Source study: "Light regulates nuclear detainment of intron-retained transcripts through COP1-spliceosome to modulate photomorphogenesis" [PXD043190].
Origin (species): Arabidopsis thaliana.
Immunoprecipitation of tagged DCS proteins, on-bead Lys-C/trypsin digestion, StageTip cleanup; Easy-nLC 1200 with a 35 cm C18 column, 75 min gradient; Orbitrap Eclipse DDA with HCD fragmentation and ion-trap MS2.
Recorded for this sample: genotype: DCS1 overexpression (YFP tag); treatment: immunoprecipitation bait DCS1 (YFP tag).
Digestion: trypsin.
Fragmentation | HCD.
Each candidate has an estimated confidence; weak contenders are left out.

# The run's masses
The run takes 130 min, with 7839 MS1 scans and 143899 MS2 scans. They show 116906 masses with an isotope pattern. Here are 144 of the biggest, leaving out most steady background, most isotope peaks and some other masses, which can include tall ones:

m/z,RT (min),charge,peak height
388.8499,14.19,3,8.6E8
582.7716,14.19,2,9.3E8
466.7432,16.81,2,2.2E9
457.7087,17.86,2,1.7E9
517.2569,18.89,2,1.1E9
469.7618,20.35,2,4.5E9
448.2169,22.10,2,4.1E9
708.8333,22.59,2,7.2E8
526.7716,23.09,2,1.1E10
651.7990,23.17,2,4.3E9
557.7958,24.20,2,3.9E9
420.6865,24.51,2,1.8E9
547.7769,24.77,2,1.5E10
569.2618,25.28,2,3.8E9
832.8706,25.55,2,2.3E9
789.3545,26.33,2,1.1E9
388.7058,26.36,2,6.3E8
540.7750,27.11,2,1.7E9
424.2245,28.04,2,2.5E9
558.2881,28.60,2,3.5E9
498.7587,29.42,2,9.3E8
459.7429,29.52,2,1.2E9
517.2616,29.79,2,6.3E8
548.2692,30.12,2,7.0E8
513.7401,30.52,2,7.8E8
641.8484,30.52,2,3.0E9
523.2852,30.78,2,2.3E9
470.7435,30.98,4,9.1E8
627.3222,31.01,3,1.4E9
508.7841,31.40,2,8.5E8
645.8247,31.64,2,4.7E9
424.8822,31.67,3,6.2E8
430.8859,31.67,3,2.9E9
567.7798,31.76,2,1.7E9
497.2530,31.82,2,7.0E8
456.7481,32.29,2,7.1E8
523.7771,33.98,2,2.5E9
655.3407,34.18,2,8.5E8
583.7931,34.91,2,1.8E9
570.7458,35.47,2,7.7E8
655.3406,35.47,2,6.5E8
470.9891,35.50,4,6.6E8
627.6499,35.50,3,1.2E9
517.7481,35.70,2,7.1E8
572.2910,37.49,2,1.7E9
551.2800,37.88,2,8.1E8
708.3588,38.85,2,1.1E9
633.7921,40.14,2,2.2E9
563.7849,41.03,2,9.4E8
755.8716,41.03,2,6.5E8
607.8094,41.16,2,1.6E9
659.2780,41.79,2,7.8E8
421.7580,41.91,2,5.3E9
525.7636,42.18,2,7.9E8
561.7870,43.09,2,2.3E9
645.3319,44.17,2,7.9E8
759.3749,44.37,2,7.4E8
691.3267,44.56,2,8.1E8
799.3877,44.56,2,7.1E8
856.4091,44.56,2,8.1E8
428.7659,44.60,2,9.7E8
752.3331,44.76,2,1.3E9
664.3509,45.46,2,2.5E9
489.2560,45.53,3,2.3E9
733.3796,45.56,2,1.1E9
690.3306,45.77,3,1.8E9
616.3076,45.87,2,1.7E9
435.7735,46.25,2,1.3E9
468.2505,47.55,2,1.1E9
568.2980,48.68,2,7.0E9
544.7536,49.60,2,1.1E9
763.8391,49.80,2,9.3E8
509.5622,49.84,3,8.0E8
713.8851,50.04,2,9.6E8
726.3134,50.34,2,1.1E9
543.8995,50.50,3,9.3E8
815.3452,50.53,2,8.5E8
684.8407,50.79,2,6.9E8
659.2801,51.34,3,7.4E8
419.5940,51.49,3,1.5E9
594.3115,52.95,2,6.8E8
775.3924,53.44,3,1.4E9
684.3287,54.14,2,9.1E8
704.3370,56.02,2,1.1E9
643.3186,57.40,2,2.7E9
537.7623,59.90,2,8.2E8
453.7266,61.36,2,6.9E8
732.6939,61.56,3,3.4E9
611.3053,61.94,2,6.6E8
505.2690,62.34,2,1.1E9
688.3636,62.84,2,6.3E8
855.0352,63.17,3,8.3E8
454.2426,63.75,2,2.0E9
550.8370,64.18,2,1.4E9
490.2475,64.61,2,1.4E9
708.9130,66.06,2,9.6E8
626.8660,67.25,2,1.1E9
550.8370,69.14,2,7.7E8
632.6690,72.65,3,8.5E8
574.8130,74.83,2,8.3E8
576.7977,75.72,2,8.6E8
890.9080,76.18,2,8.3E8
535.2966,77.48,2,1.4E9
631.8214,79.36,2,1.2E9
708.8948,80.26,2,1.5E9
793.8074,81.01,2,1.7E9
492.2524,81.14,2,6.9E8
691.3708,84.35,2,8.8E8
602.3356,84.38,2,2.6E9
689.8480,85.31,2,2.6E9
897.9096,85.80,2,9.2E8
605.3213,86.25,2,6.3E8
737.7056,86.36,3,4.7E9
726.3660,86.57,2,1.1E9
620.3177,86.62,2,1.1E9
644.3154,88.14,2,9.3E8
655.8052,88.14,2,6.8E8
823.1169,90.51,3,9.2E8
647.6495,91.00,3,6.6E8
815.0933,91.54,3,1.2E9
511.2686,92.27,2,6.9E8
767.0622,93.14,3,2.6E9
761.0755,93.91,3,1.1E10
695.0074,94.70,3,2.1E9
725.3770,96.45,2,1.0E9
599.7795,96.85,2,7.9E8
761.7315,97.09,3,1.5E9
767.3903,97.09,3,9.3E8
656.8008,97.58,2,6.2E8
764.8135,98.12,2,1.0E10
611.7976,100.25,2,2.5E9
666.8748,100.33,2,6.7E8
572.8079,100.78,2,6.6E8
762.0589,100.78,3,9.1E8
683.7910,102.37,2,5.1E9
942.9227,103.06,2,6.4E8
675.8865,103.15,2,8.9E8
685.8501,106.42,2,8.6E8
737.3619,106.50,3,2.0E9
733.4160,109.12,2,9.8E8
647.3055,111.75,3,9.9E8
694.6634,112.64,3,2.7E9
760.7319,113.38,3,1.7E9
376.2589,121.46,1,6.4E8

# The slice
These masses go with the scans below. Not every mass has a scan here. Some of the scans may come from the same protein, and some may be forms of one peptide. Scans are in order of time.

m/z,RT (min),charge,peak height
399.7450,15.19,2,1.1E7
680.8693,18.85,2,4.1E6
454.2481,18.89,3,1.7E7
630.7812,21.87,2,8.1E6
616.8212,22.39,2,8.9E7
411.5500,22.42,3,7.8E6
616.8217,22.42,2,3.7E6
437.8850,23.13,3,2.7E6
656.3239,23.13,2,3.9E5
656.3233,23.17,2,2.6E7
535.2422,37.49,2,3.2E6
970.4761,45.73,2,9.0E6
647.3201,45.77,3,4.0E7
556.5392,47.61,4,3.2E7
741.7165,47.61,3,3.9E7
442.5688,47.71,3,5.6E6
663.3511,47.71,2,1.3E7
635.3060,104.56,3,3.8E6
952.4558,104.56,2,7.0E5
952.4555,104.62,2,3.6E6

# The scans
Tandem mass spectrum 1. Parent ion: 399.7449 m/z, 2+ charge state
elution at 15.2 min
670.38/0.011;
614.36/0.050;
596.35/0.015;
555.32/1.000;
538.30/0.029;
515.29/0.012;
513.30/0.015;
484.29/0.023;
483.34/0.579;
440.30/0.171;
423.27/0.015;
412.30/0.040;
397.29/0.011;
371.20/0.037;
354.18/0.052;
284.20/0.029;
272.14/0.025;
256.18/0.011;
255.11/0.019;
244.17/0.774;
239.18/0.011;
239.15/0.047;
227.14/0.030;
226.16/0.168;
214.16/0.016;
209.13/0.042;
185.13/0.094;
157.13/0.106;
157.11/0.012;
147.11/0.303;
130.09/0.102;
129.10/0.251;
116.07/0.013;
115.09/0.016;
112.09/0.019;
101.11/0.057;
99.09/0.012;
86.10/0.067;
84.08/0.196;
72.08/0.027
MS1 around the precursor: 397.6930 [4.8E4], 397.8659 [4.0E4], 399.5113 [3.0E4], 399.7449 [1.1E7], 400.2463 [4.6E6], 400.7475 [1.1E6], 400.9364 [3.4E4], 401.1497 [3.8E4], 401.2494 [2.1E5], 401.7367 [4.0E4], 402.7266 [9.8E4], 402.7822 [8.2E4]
Fragment ions: immonium V = 72.08, immonium K-NH3 = 84.08, immonium L/I = 86.10, immonium K = 101.11, immonium R-NH3 = 112.09, y1-H2O = 129.10, y1-NH3 = 130.09, y1 = 147.11, a2 = 157.13, b2 = 185.13, y2-H2O = 226.16, y2-NH3 = 227.14, y2 = 244.17, internal-VR = 256.18, internal-RD = 272.14, b3 = 284.20, internal-VRD = 371.20, a4 = 412.30, b4-NH3 = 423.27, b4 = 440.30, internal-LVRD = 484.29, y4 = 515.29, b5-NH3 = 538.30, b5 = 555.32, y5-H2O = 596.35, y5 = 614.36
Putative peptide: ALVRDPK
How sure: confident
Source protein: Plasma membrane-associated cation-binding protein 1 (PCAP1, Q96262)

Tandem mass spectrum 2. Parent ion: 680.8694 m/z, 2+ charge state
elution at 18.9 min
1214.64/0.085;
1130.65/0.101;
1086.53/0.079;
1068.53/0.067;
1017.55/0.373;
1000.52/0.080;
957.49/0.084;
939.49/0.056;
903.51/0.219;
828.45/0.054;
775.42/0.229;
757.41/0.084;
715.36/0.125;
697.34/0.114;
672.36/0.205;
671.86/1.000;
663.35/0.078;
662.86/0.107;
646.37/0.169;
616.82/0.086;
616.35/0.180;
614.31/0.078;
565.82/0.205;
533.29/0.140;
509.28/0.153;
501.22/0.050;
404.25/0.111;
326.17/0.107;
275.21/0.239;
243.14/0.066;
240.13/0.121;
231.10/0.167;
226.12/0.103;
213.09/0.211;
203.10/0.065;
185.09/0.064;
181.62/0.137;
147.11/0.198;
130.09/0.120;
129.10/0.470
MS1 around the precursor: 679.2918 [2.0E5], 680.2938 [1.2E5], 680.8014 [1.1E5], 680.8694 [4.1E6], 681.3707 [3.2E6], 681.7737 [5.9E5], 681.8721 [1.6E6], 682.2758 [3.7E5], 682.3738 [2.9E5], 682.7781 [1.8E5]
Fragment ions: y1-H2O = 129.10, y1-NH3 = 130.09, y1 = 147.11, a2 = 203.10, b2-H2O = 213.09, b2 = 231.10, internal-NK = 243.14, y2 = 275.21, b3-H2O = 326.17, y3 = 404.25, internal-EIEE = 501.22, y8^2 = 509.28, y4 = 533.29, y9^2 = 565.82, y10^2 = 616.35, y5 = 646.37, prec-H2O^2 = 671.86, prec-NH3^2 = 672.36, b6-H2O = 697.34, b6 = 715.36, y6-H2O = 757.41, y6 = 775.42, b7 = 828.45, y7 = 903.51, b8-H2O = 939.49, b8 = 957.49, y8-NH3 = 1000.52, y8 = 1017.55, b9-H2O = 1068.53, b9 = 1086.53, y9 = 1130.65, b10 = 1214.64
Putative peptide: ETINKEIEEKK
How sure: confident
Source protein: Plasma membrane-associated cation-binding protein 1 (PCAP1, Q96262)

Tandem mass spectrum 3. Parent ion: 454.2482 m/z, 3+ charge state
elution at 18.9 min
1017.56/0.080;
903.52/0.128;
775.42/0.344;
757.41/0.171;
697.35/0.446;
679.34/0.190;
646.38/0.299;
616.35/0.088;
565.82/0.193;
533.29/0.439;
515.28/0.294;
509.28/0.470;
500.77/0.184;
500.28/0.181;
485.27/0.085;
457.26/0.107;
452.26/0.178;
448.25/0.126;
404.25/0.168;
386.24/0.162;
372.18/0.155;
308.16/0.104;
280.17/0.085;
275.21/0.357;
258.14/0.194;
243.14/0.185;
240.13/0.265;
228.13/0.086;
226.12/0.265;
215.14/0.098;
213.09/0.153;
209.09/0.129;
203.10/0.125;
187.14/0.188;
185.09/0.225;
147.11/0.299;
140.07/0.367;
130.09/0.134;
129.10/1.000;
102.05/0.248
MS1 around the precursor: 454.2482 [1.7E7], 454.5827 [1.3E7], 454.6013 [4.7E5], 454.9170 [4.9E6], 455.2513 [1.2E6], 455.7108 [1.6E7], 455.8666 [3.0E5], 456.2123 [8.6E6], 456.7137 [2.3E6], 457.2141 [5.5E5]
The same neutral mass as scan 2, at another charge and at about the same time. The peaks in common include scan 2's y4, y5, y6, y7, y8, y8^2, y9^2 and y10^2.
Fragment ions: a1 = 102.05, y1-H2O = 129.10, y1-NH3 = 130.09, y1 = 147.11, internal-TI-CO = 187.14, a2 = 203.10, b2-H2O = 213.09, internal-TI = 215.14, internal-IN = 228.13, internal-NK = 243.14, y4-H2O^2 = 258.14, y2 = 275.21, y3-H2O = 386.24, y3 = 404.25, prec-H2O^3 = 448.25, y7^2 = 452.26, internal-INKE = 485.27, y8-H2O^2 = 500.28, y8-NH3^2 = 500.77, y8^2 = 509.28, y4-H2O = 515.28, y4 = 533.29, y9^2 = 565.82, y10^2 = 616.35, y5 = 646.38, b6-H2O = 697.35, y6-H2O = 757.41, y6 = 775.42, y7 = 903.52, y8 = 1017.56
Putative peptide: ETINKEIEEKK
How sure: confident
Source protein: Plasma membrane-associated cation-binding protein 1 (PCAP1, Q96262)

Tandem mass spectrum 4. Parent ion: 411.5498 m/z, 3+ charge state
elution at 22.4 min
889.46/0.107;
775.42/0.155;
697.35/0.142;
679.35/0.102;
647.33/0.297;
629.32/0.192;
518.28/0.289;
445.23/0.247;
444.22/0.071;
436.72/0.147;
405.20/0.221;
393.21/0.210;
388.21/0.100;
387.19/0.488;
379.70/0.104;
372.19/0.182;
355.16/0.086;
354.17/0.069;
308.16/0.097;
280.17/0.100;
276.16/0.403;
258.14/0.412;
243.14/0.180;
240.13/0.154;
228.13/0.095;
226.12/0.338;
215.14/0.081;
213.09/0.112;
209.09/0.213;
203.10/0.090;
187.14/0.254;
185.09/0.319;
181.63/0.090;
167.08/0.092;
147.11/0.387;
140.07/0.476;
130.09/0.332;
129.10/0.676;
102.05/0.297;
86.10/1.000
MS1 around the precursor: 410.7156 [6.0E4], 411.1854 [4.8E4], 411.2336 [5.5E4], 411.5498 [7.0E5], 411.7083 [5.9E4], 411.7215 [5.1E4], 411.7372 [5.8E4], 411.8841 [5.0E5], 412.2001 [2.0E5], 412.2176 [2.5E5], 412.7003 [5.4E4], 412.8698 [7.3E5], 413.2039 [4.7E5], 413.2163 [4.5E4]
Compared with scan 3, the neutral mass is about 128.10 Da lighter. The peaks in common include that scan's y1. Moved by the same mass: scan 3's y3 to 276.16 (y2 here), y4 to 405.20 (y3 here), y5 to 518.28 (y4 here), y6 to 647.33 (y5 here), y7 to 775.42 (y6 here).
Fragment ions: immonium L/I = 86.10, a1 = 102.05, y1-H2O = 129.10, y1-NH3 = 130.09, y1 = 147.11, internal-TI-CO = 187.14, y3^2 = 203.10, b2-H2O = 213.09, internal-TI = 215.14, internal-IN = 228.13, y2-H2O = 258.14, y2 = 276.16, internal-NKE = 372.19, y6-NH3^2 = 379.70, y3-H2O = 387.19, y6^2 = 388.21, y3 = 405.20, y7-NH3^2 = 436.72, y7^2 = 445.23, y4 = 518.28, y5-H2O = 629.32, y5 = 647.33, b6-H2O = 697.35, y6 = 775.42, y7 = 889.46
Putative peptide: ETINKEIEEK
How sure: confident
Source protein: Plasma membrane-associated cation-binding protein 1 (PCAP1, Q96262)

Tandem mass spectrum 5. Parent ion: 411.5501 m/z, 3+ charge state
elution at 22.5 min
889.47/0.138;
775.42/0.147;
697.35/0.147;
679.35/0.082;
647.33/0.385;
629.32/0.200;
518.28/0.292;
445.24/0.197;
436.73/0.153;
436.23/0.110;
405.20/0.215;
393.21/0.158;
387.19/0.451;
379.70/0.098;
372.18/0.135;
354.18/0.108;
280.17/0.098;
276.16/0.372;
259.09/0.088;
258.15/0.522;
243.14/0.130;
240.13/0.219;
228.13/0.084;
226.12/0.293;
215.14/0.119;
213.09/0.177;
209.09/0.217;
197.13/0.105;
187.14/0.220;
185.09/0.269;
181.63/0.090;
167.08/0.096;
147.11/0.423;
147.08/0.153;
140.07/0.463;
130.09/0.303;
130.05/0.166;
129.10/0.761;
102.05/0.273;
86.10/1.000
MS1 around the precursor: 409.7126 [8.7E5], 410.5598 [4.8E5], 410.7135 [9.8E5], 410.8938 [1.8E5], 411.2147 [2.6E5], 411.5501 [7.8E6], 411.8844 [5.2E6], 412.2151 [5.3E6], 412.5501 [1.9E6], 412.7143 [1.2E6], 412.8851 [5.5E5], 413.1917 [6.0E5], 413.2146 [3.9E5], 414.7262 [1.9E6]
The same precursor as scan 4 and at about the same time. Shared peaks include that scan's y1, y2, y3, y4, y5, y6, y7 and y7^2.
Fragment ions: immonium L/I = 86.10, a1 = 102.05, y1-H2O = 129.10, y1-NH3 = 130.09, y1 = 147.11, internal-TI-CO = 187.14, internal-TI-H2O = 197.13, b2-H2O = 213.09, internal-TI = 215.14, internal-IN = 228.13, y2-H2O = 258.15, internal-EE = 259.09, y2 = 276.16, y6-NH3^2 = 379.70, y3-H2O = 387.19, y3 = 405.20, y7-H2O^2 = 436.23, y7-NH3^2 = 436.73, y7^2 = 445.24, y4 = 518.28, y5-H2O = 629.32, y5 = 647.33, b6-H2O = 697.35, y6 = 775.42, y7 = 889.47
Putative peptide: ETINKEIEEK
How sure: confident
Source protein: Plasma membrane-associated cation-binding protein 1 (PCAP1, Q96262)

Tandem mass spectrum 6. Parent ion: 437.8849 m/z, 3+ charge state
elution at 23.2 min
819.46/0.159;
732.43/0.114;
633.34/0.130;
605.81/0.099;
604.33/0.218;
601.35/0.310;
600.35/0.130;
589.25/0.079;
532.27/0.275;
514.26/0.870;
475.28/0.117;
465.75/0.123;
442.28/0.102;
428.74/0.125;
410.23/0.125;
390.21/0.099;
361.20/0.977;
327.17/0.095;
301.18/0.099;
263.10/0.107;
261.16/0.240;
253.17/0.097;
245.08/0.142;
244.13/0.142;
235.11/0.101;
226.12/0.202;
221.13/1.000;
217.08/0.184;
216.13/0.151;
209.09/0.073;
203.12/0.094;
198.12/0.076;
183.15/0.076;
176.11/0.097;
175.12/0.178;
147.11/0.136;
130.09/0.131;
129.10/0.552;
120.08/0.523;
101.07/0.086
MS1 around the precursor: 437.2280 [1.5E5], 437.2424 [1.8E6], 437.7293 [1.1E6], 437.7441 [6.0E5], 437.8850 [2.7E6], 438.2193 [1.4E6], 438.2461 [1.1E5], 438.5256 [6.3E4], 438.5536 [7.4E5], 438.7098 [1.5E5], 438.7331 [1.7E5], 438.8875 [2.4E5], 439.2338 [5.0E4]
Fragment ions: immonium F = 120.08, y1-H2O = 129.10, y1-NH3 = 130.09, y1 = 147.11, a2 = 221.13, y2-NH3 = 244.13, y2 = 261.16, y7^2 = 410.23, y8-H2O^2 = 465.75, y4 = 475.28, y9^2 = 532.27, y5 = 604.33, y10^2 = 605.81, y6 = 732.43, y7 = 819.46
Putative peptide: TFDESKETINK
How sure: confident
Source protein: Plasma membrane-associated cation-binding protein 1 (PCAP1, Q96262)

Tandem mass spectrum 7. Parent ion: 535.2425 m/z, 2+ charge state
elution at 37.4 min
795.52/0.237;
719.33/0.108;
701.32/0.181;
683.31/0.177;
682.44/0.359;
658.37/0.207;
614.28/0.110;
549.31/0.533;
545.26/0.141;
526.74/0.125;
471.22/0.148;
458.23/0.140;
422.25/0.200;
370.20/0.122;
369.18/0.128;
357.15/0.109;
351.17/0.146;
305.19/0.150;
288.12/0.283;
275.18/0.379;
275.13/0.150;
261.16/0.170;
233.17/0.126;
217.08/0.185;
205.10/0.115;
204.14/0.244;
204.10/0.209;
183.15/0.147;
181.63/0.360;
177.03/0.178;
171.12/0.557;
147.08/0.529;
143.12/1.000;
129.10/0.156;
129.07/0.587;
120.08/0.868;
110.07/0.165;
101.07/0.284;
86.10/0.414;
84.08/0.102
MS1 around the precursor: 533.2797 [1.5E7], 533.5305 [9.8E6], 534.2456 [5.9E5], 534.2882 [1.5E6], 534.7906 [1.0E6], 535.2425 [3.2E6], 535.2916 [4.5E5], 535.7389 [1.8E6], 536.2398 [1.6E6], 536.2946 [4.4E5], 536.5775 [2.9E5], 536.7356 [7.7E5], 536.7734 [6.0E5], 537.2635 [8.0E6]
Fragment ions: immonium F = 120.08, y2-H2O = 129.07, a2 = 143.12, y2 = 147.08, b2 = 171.12, y3 = 204.10, internal-FG = 205.10, internal-SE = 217.08, internal-SEA = 288.12, y4 = 351.17, b4-H2O = 369.18, b5 = 458.23, prec-NH3^2 = 526.74, b6 = 545.26, b7-H2O = 614.28, y8 = 683.31, b8-H2O = 701.32, b8 = 719.33
Putative peptide: AVSEASSSFGAG
How sure: confident
Source protein: Plasma membrane-associated cation-binding protein 1 (PCAP1, Q96262)

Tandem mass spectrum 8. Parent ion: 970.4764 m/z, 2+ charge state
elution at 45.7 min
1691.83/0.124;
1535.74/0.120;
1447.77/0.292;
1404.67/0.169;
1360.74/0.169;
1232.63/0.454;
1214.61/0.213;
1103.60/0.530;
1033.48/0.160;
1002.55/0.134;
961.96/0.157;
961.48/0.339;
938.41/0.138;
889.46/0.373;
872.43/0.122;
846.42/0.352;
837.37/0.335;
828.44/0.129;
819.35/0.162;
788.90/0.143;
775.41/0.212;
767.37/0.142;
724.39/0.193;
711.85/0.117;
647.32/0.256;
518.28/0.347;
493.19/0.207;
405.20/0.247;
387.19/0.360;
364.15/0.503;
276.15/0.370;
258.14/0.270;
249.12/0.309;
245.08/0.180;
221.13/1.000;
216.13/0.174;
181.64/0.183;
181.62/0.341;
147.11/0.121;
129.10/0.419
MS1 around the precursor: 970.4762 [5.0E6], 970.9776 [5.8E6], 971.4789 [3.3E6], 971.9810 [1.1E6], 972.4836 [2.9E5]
Relative to scan 6, this peptide measures about 628.31 Da heavier. The peaks in common include that scan's y1. Moved by the same mass: that scan's y2 to 889.46 (y7 here), y4 to 1103.60 (y9 here), y5 to 1232.63 (y10 here), y6 to 1360.74 (y11 here), y7 to 1447.77 (y12 here).
Fragment ions: y1-H2O = 129.10, y1 = 147.11, internal-SK = 216.13, a2 = 221.13, internal-DE = 245.08, b2 = 249.12, y2-H2O = 258.14, y2 = 276.15, b3 = 364.15, y3-H2O = 387.19, y3 = 405.20, b4 = 493.19, y4 = 518.28, y5 = 647.32, b12^2 = 711.85, y12^2 = 724.39, y6 = 775.41, y13^2 = 788.90, b7-H2O = 819.35, b7 = 837.37, y14^2 = 846.42, y7-NH3 = 872.43, y7 = 889.46, b8 = 938.41, prec-H2O^2 = 961.48, prec-NH3^2 = 961.96, y8 = 1002.55, b9-H2O = 1033.48, y9 = 1103.60, y10-H2O = 1214.61, y10 = 1232.63, y11 = 1360.74, b12-H2O = 1404.67, y12 = 1447.77, b13 = 1535.74, y14 = 1691.83
Putative peptide: TFDESKETINKEIEEK
How sure: confident
Source protein: Plasma membrane-associated cation-binding protein 1 (PCAP1, Q96262)

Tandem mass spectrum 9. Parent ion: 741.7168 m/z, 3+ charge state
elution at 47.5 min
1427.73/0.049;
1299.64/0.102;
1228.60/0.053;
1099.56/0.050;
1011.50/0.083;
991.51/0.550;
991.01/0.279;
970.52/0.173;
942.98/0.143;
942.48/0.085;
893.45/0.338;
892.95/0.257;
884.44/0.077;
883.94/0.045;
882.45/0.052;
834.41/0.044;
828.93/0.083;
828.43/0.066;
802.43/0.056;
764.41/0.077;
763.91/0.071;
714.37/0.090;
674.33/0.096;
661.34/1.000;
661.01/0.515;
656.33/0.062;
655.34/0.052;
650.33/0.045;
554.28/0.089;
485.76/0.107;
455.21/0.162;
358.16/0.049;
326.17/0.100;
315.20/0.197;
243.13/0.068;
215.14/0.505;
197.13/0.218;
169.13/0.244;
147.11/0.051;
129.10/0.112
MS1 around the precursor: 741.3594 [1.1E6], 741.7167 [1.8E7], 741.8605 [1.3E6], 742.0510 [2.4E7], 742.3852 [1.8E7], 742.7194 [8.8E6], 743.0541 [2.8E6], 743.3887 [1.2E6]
Fragment ions: y1-H2O = 129.10, y1 = 147.11, internal-PV-CO = 169.13, internal-PV = 197.13, a2 = 215.14, b2 = 243.13, y3 = 315.20, internal-PVE = 326.17, internal-VEE = 358.16, internal-PVEE = 455.21, y9^2 = 485.76, b10-NH3^2 = 554.28, y12^2 = 650.33, y6-H2O = 656.33, y18^3 = 661.01, y18^3 13C = 661.34, y6 = 674.33, y13^2 = 714.37, y14^2 = 763.91, y14^2 13C = 764.41, y7 = 802.43, y15^2 = 828.43, y15^2 13C = 828.93, y16-H2O^2 = 883.94, y16-H2O^2 13C = 884.44, y16^2 = 892.95, y16^2 13C = 893.45, y17^2 = 942.48, y17^2 13C = 942.98, y9 = 970.52, y18^2 = 991.01, y18^2 13C = 991.51, y10 = 1099.56, y11 = 1228.60, y12 = 1299.64, y13 = 1427.73
Putative peptide: EIPVEEVKAEEPAKTEEPAK
How sure: confident
Source protein: Plasma membrane-associated cation-binding protein 1 (PCAP1, Q96262)

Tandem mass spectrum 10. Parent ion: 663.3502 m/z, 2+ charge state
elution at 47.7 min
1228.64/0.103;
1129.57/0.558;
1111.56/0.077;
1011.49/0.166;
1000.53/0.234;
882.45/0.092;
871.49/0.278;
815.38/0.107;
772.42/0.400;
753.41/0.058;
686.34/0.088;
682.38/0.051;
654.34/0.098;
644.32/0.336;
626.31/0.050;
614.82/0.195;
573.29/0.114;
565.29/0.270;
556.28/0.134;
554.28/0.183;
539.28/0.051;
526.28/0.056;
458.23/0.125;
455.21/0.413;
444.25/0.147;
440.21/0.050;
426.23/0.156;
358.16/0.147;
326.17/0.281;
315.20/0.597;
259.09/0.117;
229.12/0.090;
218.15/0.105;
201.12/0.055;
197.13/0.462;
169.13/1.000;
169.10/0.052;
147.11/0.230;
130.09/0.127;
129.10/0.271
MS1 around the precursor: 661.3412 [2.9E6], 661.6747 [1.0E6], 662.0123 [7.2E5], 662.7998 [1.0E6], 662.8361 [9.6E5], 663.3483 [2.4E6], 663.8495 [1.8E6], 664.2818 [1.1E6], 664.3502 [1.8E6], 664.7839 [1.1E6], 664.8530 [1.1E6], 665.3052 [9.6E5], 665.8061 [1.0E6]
Fragment ions: y1-H2O = 129.10, y1-NH3 = 130.09, y1 = 147.11, internal-PA = 169.10, a2 = 169.13, b2 = 197.13, y2-NH3 = 201.12, y2 = 218.15, internal-VE = 229.12, internal-EE = 259.09, y3 = 315.20, b3 = 326.17, internal-VEE = 358.16, y4-H2O = 426.23, y4 = 444.25, b4 = 455.21, internal-KAEE = 458.23, a5 = 526.28, b5 = 554.28, y10-H2O^2 = 556.28, y10^2 = 565.29, y5 = 573.29, y11^2 = 614.82, y6-H2O = 626.31, y6 = 644.32, prec-H2O^2 = 654.34, b6 = 682.38, b7 = 753.41, y7 = 772.42, y8 = 871.49, b8 = 882.45, y9 = 1000.53, b9 = 1011.49, y10-H2O = 1111.56, y10 = 1129.57, y11 = 1228.64
Putative peptide: PVEEVKAEEPAK
How sure: confident
Source protein: Plasma membrane-associated cation-binding protein 1 (PCAP1, Q96262)

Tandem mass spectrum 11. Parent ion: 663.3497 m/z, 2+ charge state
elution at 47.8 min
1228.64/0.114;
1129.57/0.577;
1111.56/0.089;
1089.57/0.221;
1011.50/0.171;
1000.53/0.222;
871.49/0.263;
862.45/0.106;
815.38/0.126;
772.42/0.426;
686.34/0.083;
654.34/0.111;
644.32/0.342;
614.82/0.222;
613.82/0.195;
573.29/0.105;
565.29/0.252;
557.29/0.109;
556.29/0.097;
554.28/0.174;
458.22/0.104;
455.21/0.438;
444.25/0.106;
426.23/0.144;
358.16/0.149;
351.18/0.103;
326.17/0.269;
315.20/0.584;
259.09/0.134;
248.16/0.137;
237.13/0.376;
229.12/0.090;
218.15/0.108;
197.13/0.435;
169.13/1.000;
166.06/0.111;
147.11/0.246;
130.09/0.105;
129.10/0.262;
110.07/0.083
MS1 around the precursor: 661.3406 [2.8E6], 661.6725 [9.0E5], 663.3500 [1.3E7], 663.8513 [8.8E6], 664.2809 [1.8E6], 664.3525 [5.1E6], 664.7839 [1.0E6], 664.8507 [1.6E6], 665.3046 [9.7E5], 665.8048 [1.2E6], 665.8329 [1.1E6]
Same precursor as scan 10 and at about the same time. The peaks in common include that scan's y6, y7, y8, y9, y10, y10^2, y11 and y11^2.
Fragment ions: y1-H2O = 129.10, y1-NH3 = 130.09, y1 = 147.11, a2 = 169.13, b2 = 197.13, y2 = 218.15, internal-VE = 229.12, internal-EE = 259.09, y3 = 315.20, b3 = 326.17, internal-VEE = 358.16, y4-H2O = 426.23, y4 = 444.25, b4 = 455.21, internal-KAEE = 458.22, b5 = 554.28, y10-H2O^2 = 556.29, y10^2 = 565.29, y5 = 573.29, y11^2 = 614.82, y6 = 644.32, prec-H2O^2 = 654.34, y7 = 772.42, y8 = 871.49, y9 = 1000.53, b9 = 1011.50, y10-H2O = 1111.56, y10 = 1129.57, y11 = 1228.64
Putative peptide: PVEEVKAEEPAK
How sure: confident
Source protein: Plasma membrane-associated cation-binding protein 1 (PCAP1, Q96262)

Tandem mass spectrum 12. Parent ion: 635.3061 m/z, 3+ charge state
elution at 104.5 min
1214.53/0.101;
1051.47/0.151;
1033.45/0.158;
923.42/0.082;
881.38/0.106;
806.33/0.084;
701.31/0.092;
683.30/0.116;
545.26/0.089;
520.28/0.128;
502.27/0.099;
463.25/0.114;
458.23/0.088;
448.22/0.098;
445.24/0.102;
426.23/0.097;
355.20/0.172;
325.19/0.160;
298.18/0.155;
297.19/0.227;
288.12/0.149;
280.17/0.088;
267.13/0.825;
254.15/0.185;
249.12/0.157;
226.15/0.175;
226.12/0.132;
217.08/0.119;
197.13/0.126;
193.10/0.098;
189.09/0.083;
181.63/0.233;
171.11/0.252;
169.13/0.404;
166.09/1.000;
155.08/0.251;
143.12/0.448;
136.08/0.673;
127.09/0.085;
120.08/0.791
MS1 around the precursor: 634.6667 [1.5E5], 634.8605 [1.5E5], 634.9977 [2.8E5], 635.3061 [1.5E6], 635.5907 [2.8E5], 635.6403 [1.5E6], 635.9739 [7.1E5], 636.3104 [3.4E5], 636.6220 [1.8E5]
Compared with scan 7, this peptide measures about 834.43 Da heavier. Recurring here: that scan's b2, b5 and b6.
Fragment ions: immonium F = 120.08, internal-GP-CO = 127.09, immonium Y = 136.08, a2 = 143.12, internal-GP = 155.08, y1 = 166.09, internal-PV-CO = 169.13, b2 = 171.11, internal-SE-CO = 189.09, internal-PV = 197.13, internal-SE = 217.08, internal-AGP = 226.12, y2-H2O = 249.12, internal-GPV = 254.15, y2 = 267.13, internal-PVT-H2O = 280.17, internal-SEA = 288.12, internal-PVT = 298.18, internal-VAGP = 325.19, internal-GPVT = 355.20, y4-H2O = 445.24, b5 = 458.23, y4 = 463.25, y5-H2O = 502.27, y5 = 520.28, b6 = 545.26, b8-H2O = 701.31, b10 = 923.42, b12-H2O = 1033.45, b12 = 1051.47, b13 = 1214.53
Putative peptide: AVSEASSSFGAGYVAGPVTF
How sure: confident
Source protein: Plasma membrane-associated cation-binding protein 1 (PCAP1, Q96262)

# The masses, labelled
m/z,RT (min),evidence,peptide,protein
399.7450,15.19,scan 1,ALVRDPK,PCAP1
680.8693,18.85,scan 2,ETINKEIEEKK,PCAP1
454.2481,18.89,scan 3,ETINKEIEEKK,PCAP1
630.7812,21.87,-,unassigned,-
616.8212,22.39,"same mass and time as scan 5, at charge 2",ETINKEIEEK,PCAP1
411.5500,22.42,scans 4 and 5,ETINKEIEEK,PCAP1
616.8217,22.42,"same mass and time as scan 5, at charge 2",ETINKEIEEK,PCAP1
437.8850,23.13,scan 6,TFDESKETINK,PCAP1
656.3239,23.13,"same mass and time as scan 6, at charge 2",TFDESKETINK,PCAP1
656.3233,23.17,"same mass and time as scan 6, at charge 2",TFDESKETINK,PCAP1
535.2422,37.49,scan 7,AVSEASSSFGAG,PCAP1
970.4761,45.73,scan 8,TFDESKETINKEIEEK,PCAP1
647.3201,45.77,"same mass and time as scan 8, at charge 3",TFDESKETINKEIEEK,PCAP1
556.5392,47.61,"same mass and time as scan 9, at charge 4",EIPVEEVKAEEPAKTEEPAK,PCAP1
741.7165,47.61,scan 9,EIPVEEVKAEEPAKTEEPAK,PCAP1
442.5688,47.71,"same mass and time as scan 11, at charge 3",PVEEVKAEEPAK,PCAP1
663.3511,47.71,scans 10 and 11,PVEEVKAEEPAK,PCAP1
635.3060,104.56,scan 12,AVSEASSSFGAGYVAGPVTF,PCAP1
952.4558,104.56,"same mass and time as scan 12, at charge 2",AVSEASSSFGAGYVAGPVTF,PCAP1
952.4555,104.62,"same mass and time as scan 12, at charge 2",AVSEASSSFGAGYVAGPVTF,PCAP1

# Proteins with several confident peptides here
- Scans 1, 2, 3, 4, 5, 6, 7, 8, 9, 10, 11 and 12: 9 peptides of Plasma membrane-associated cation-binding protein 1 (PCAP1, Q96262). These scans cover residues 32-48, 68-74, 102-121 and 138-157 of its 225 residues.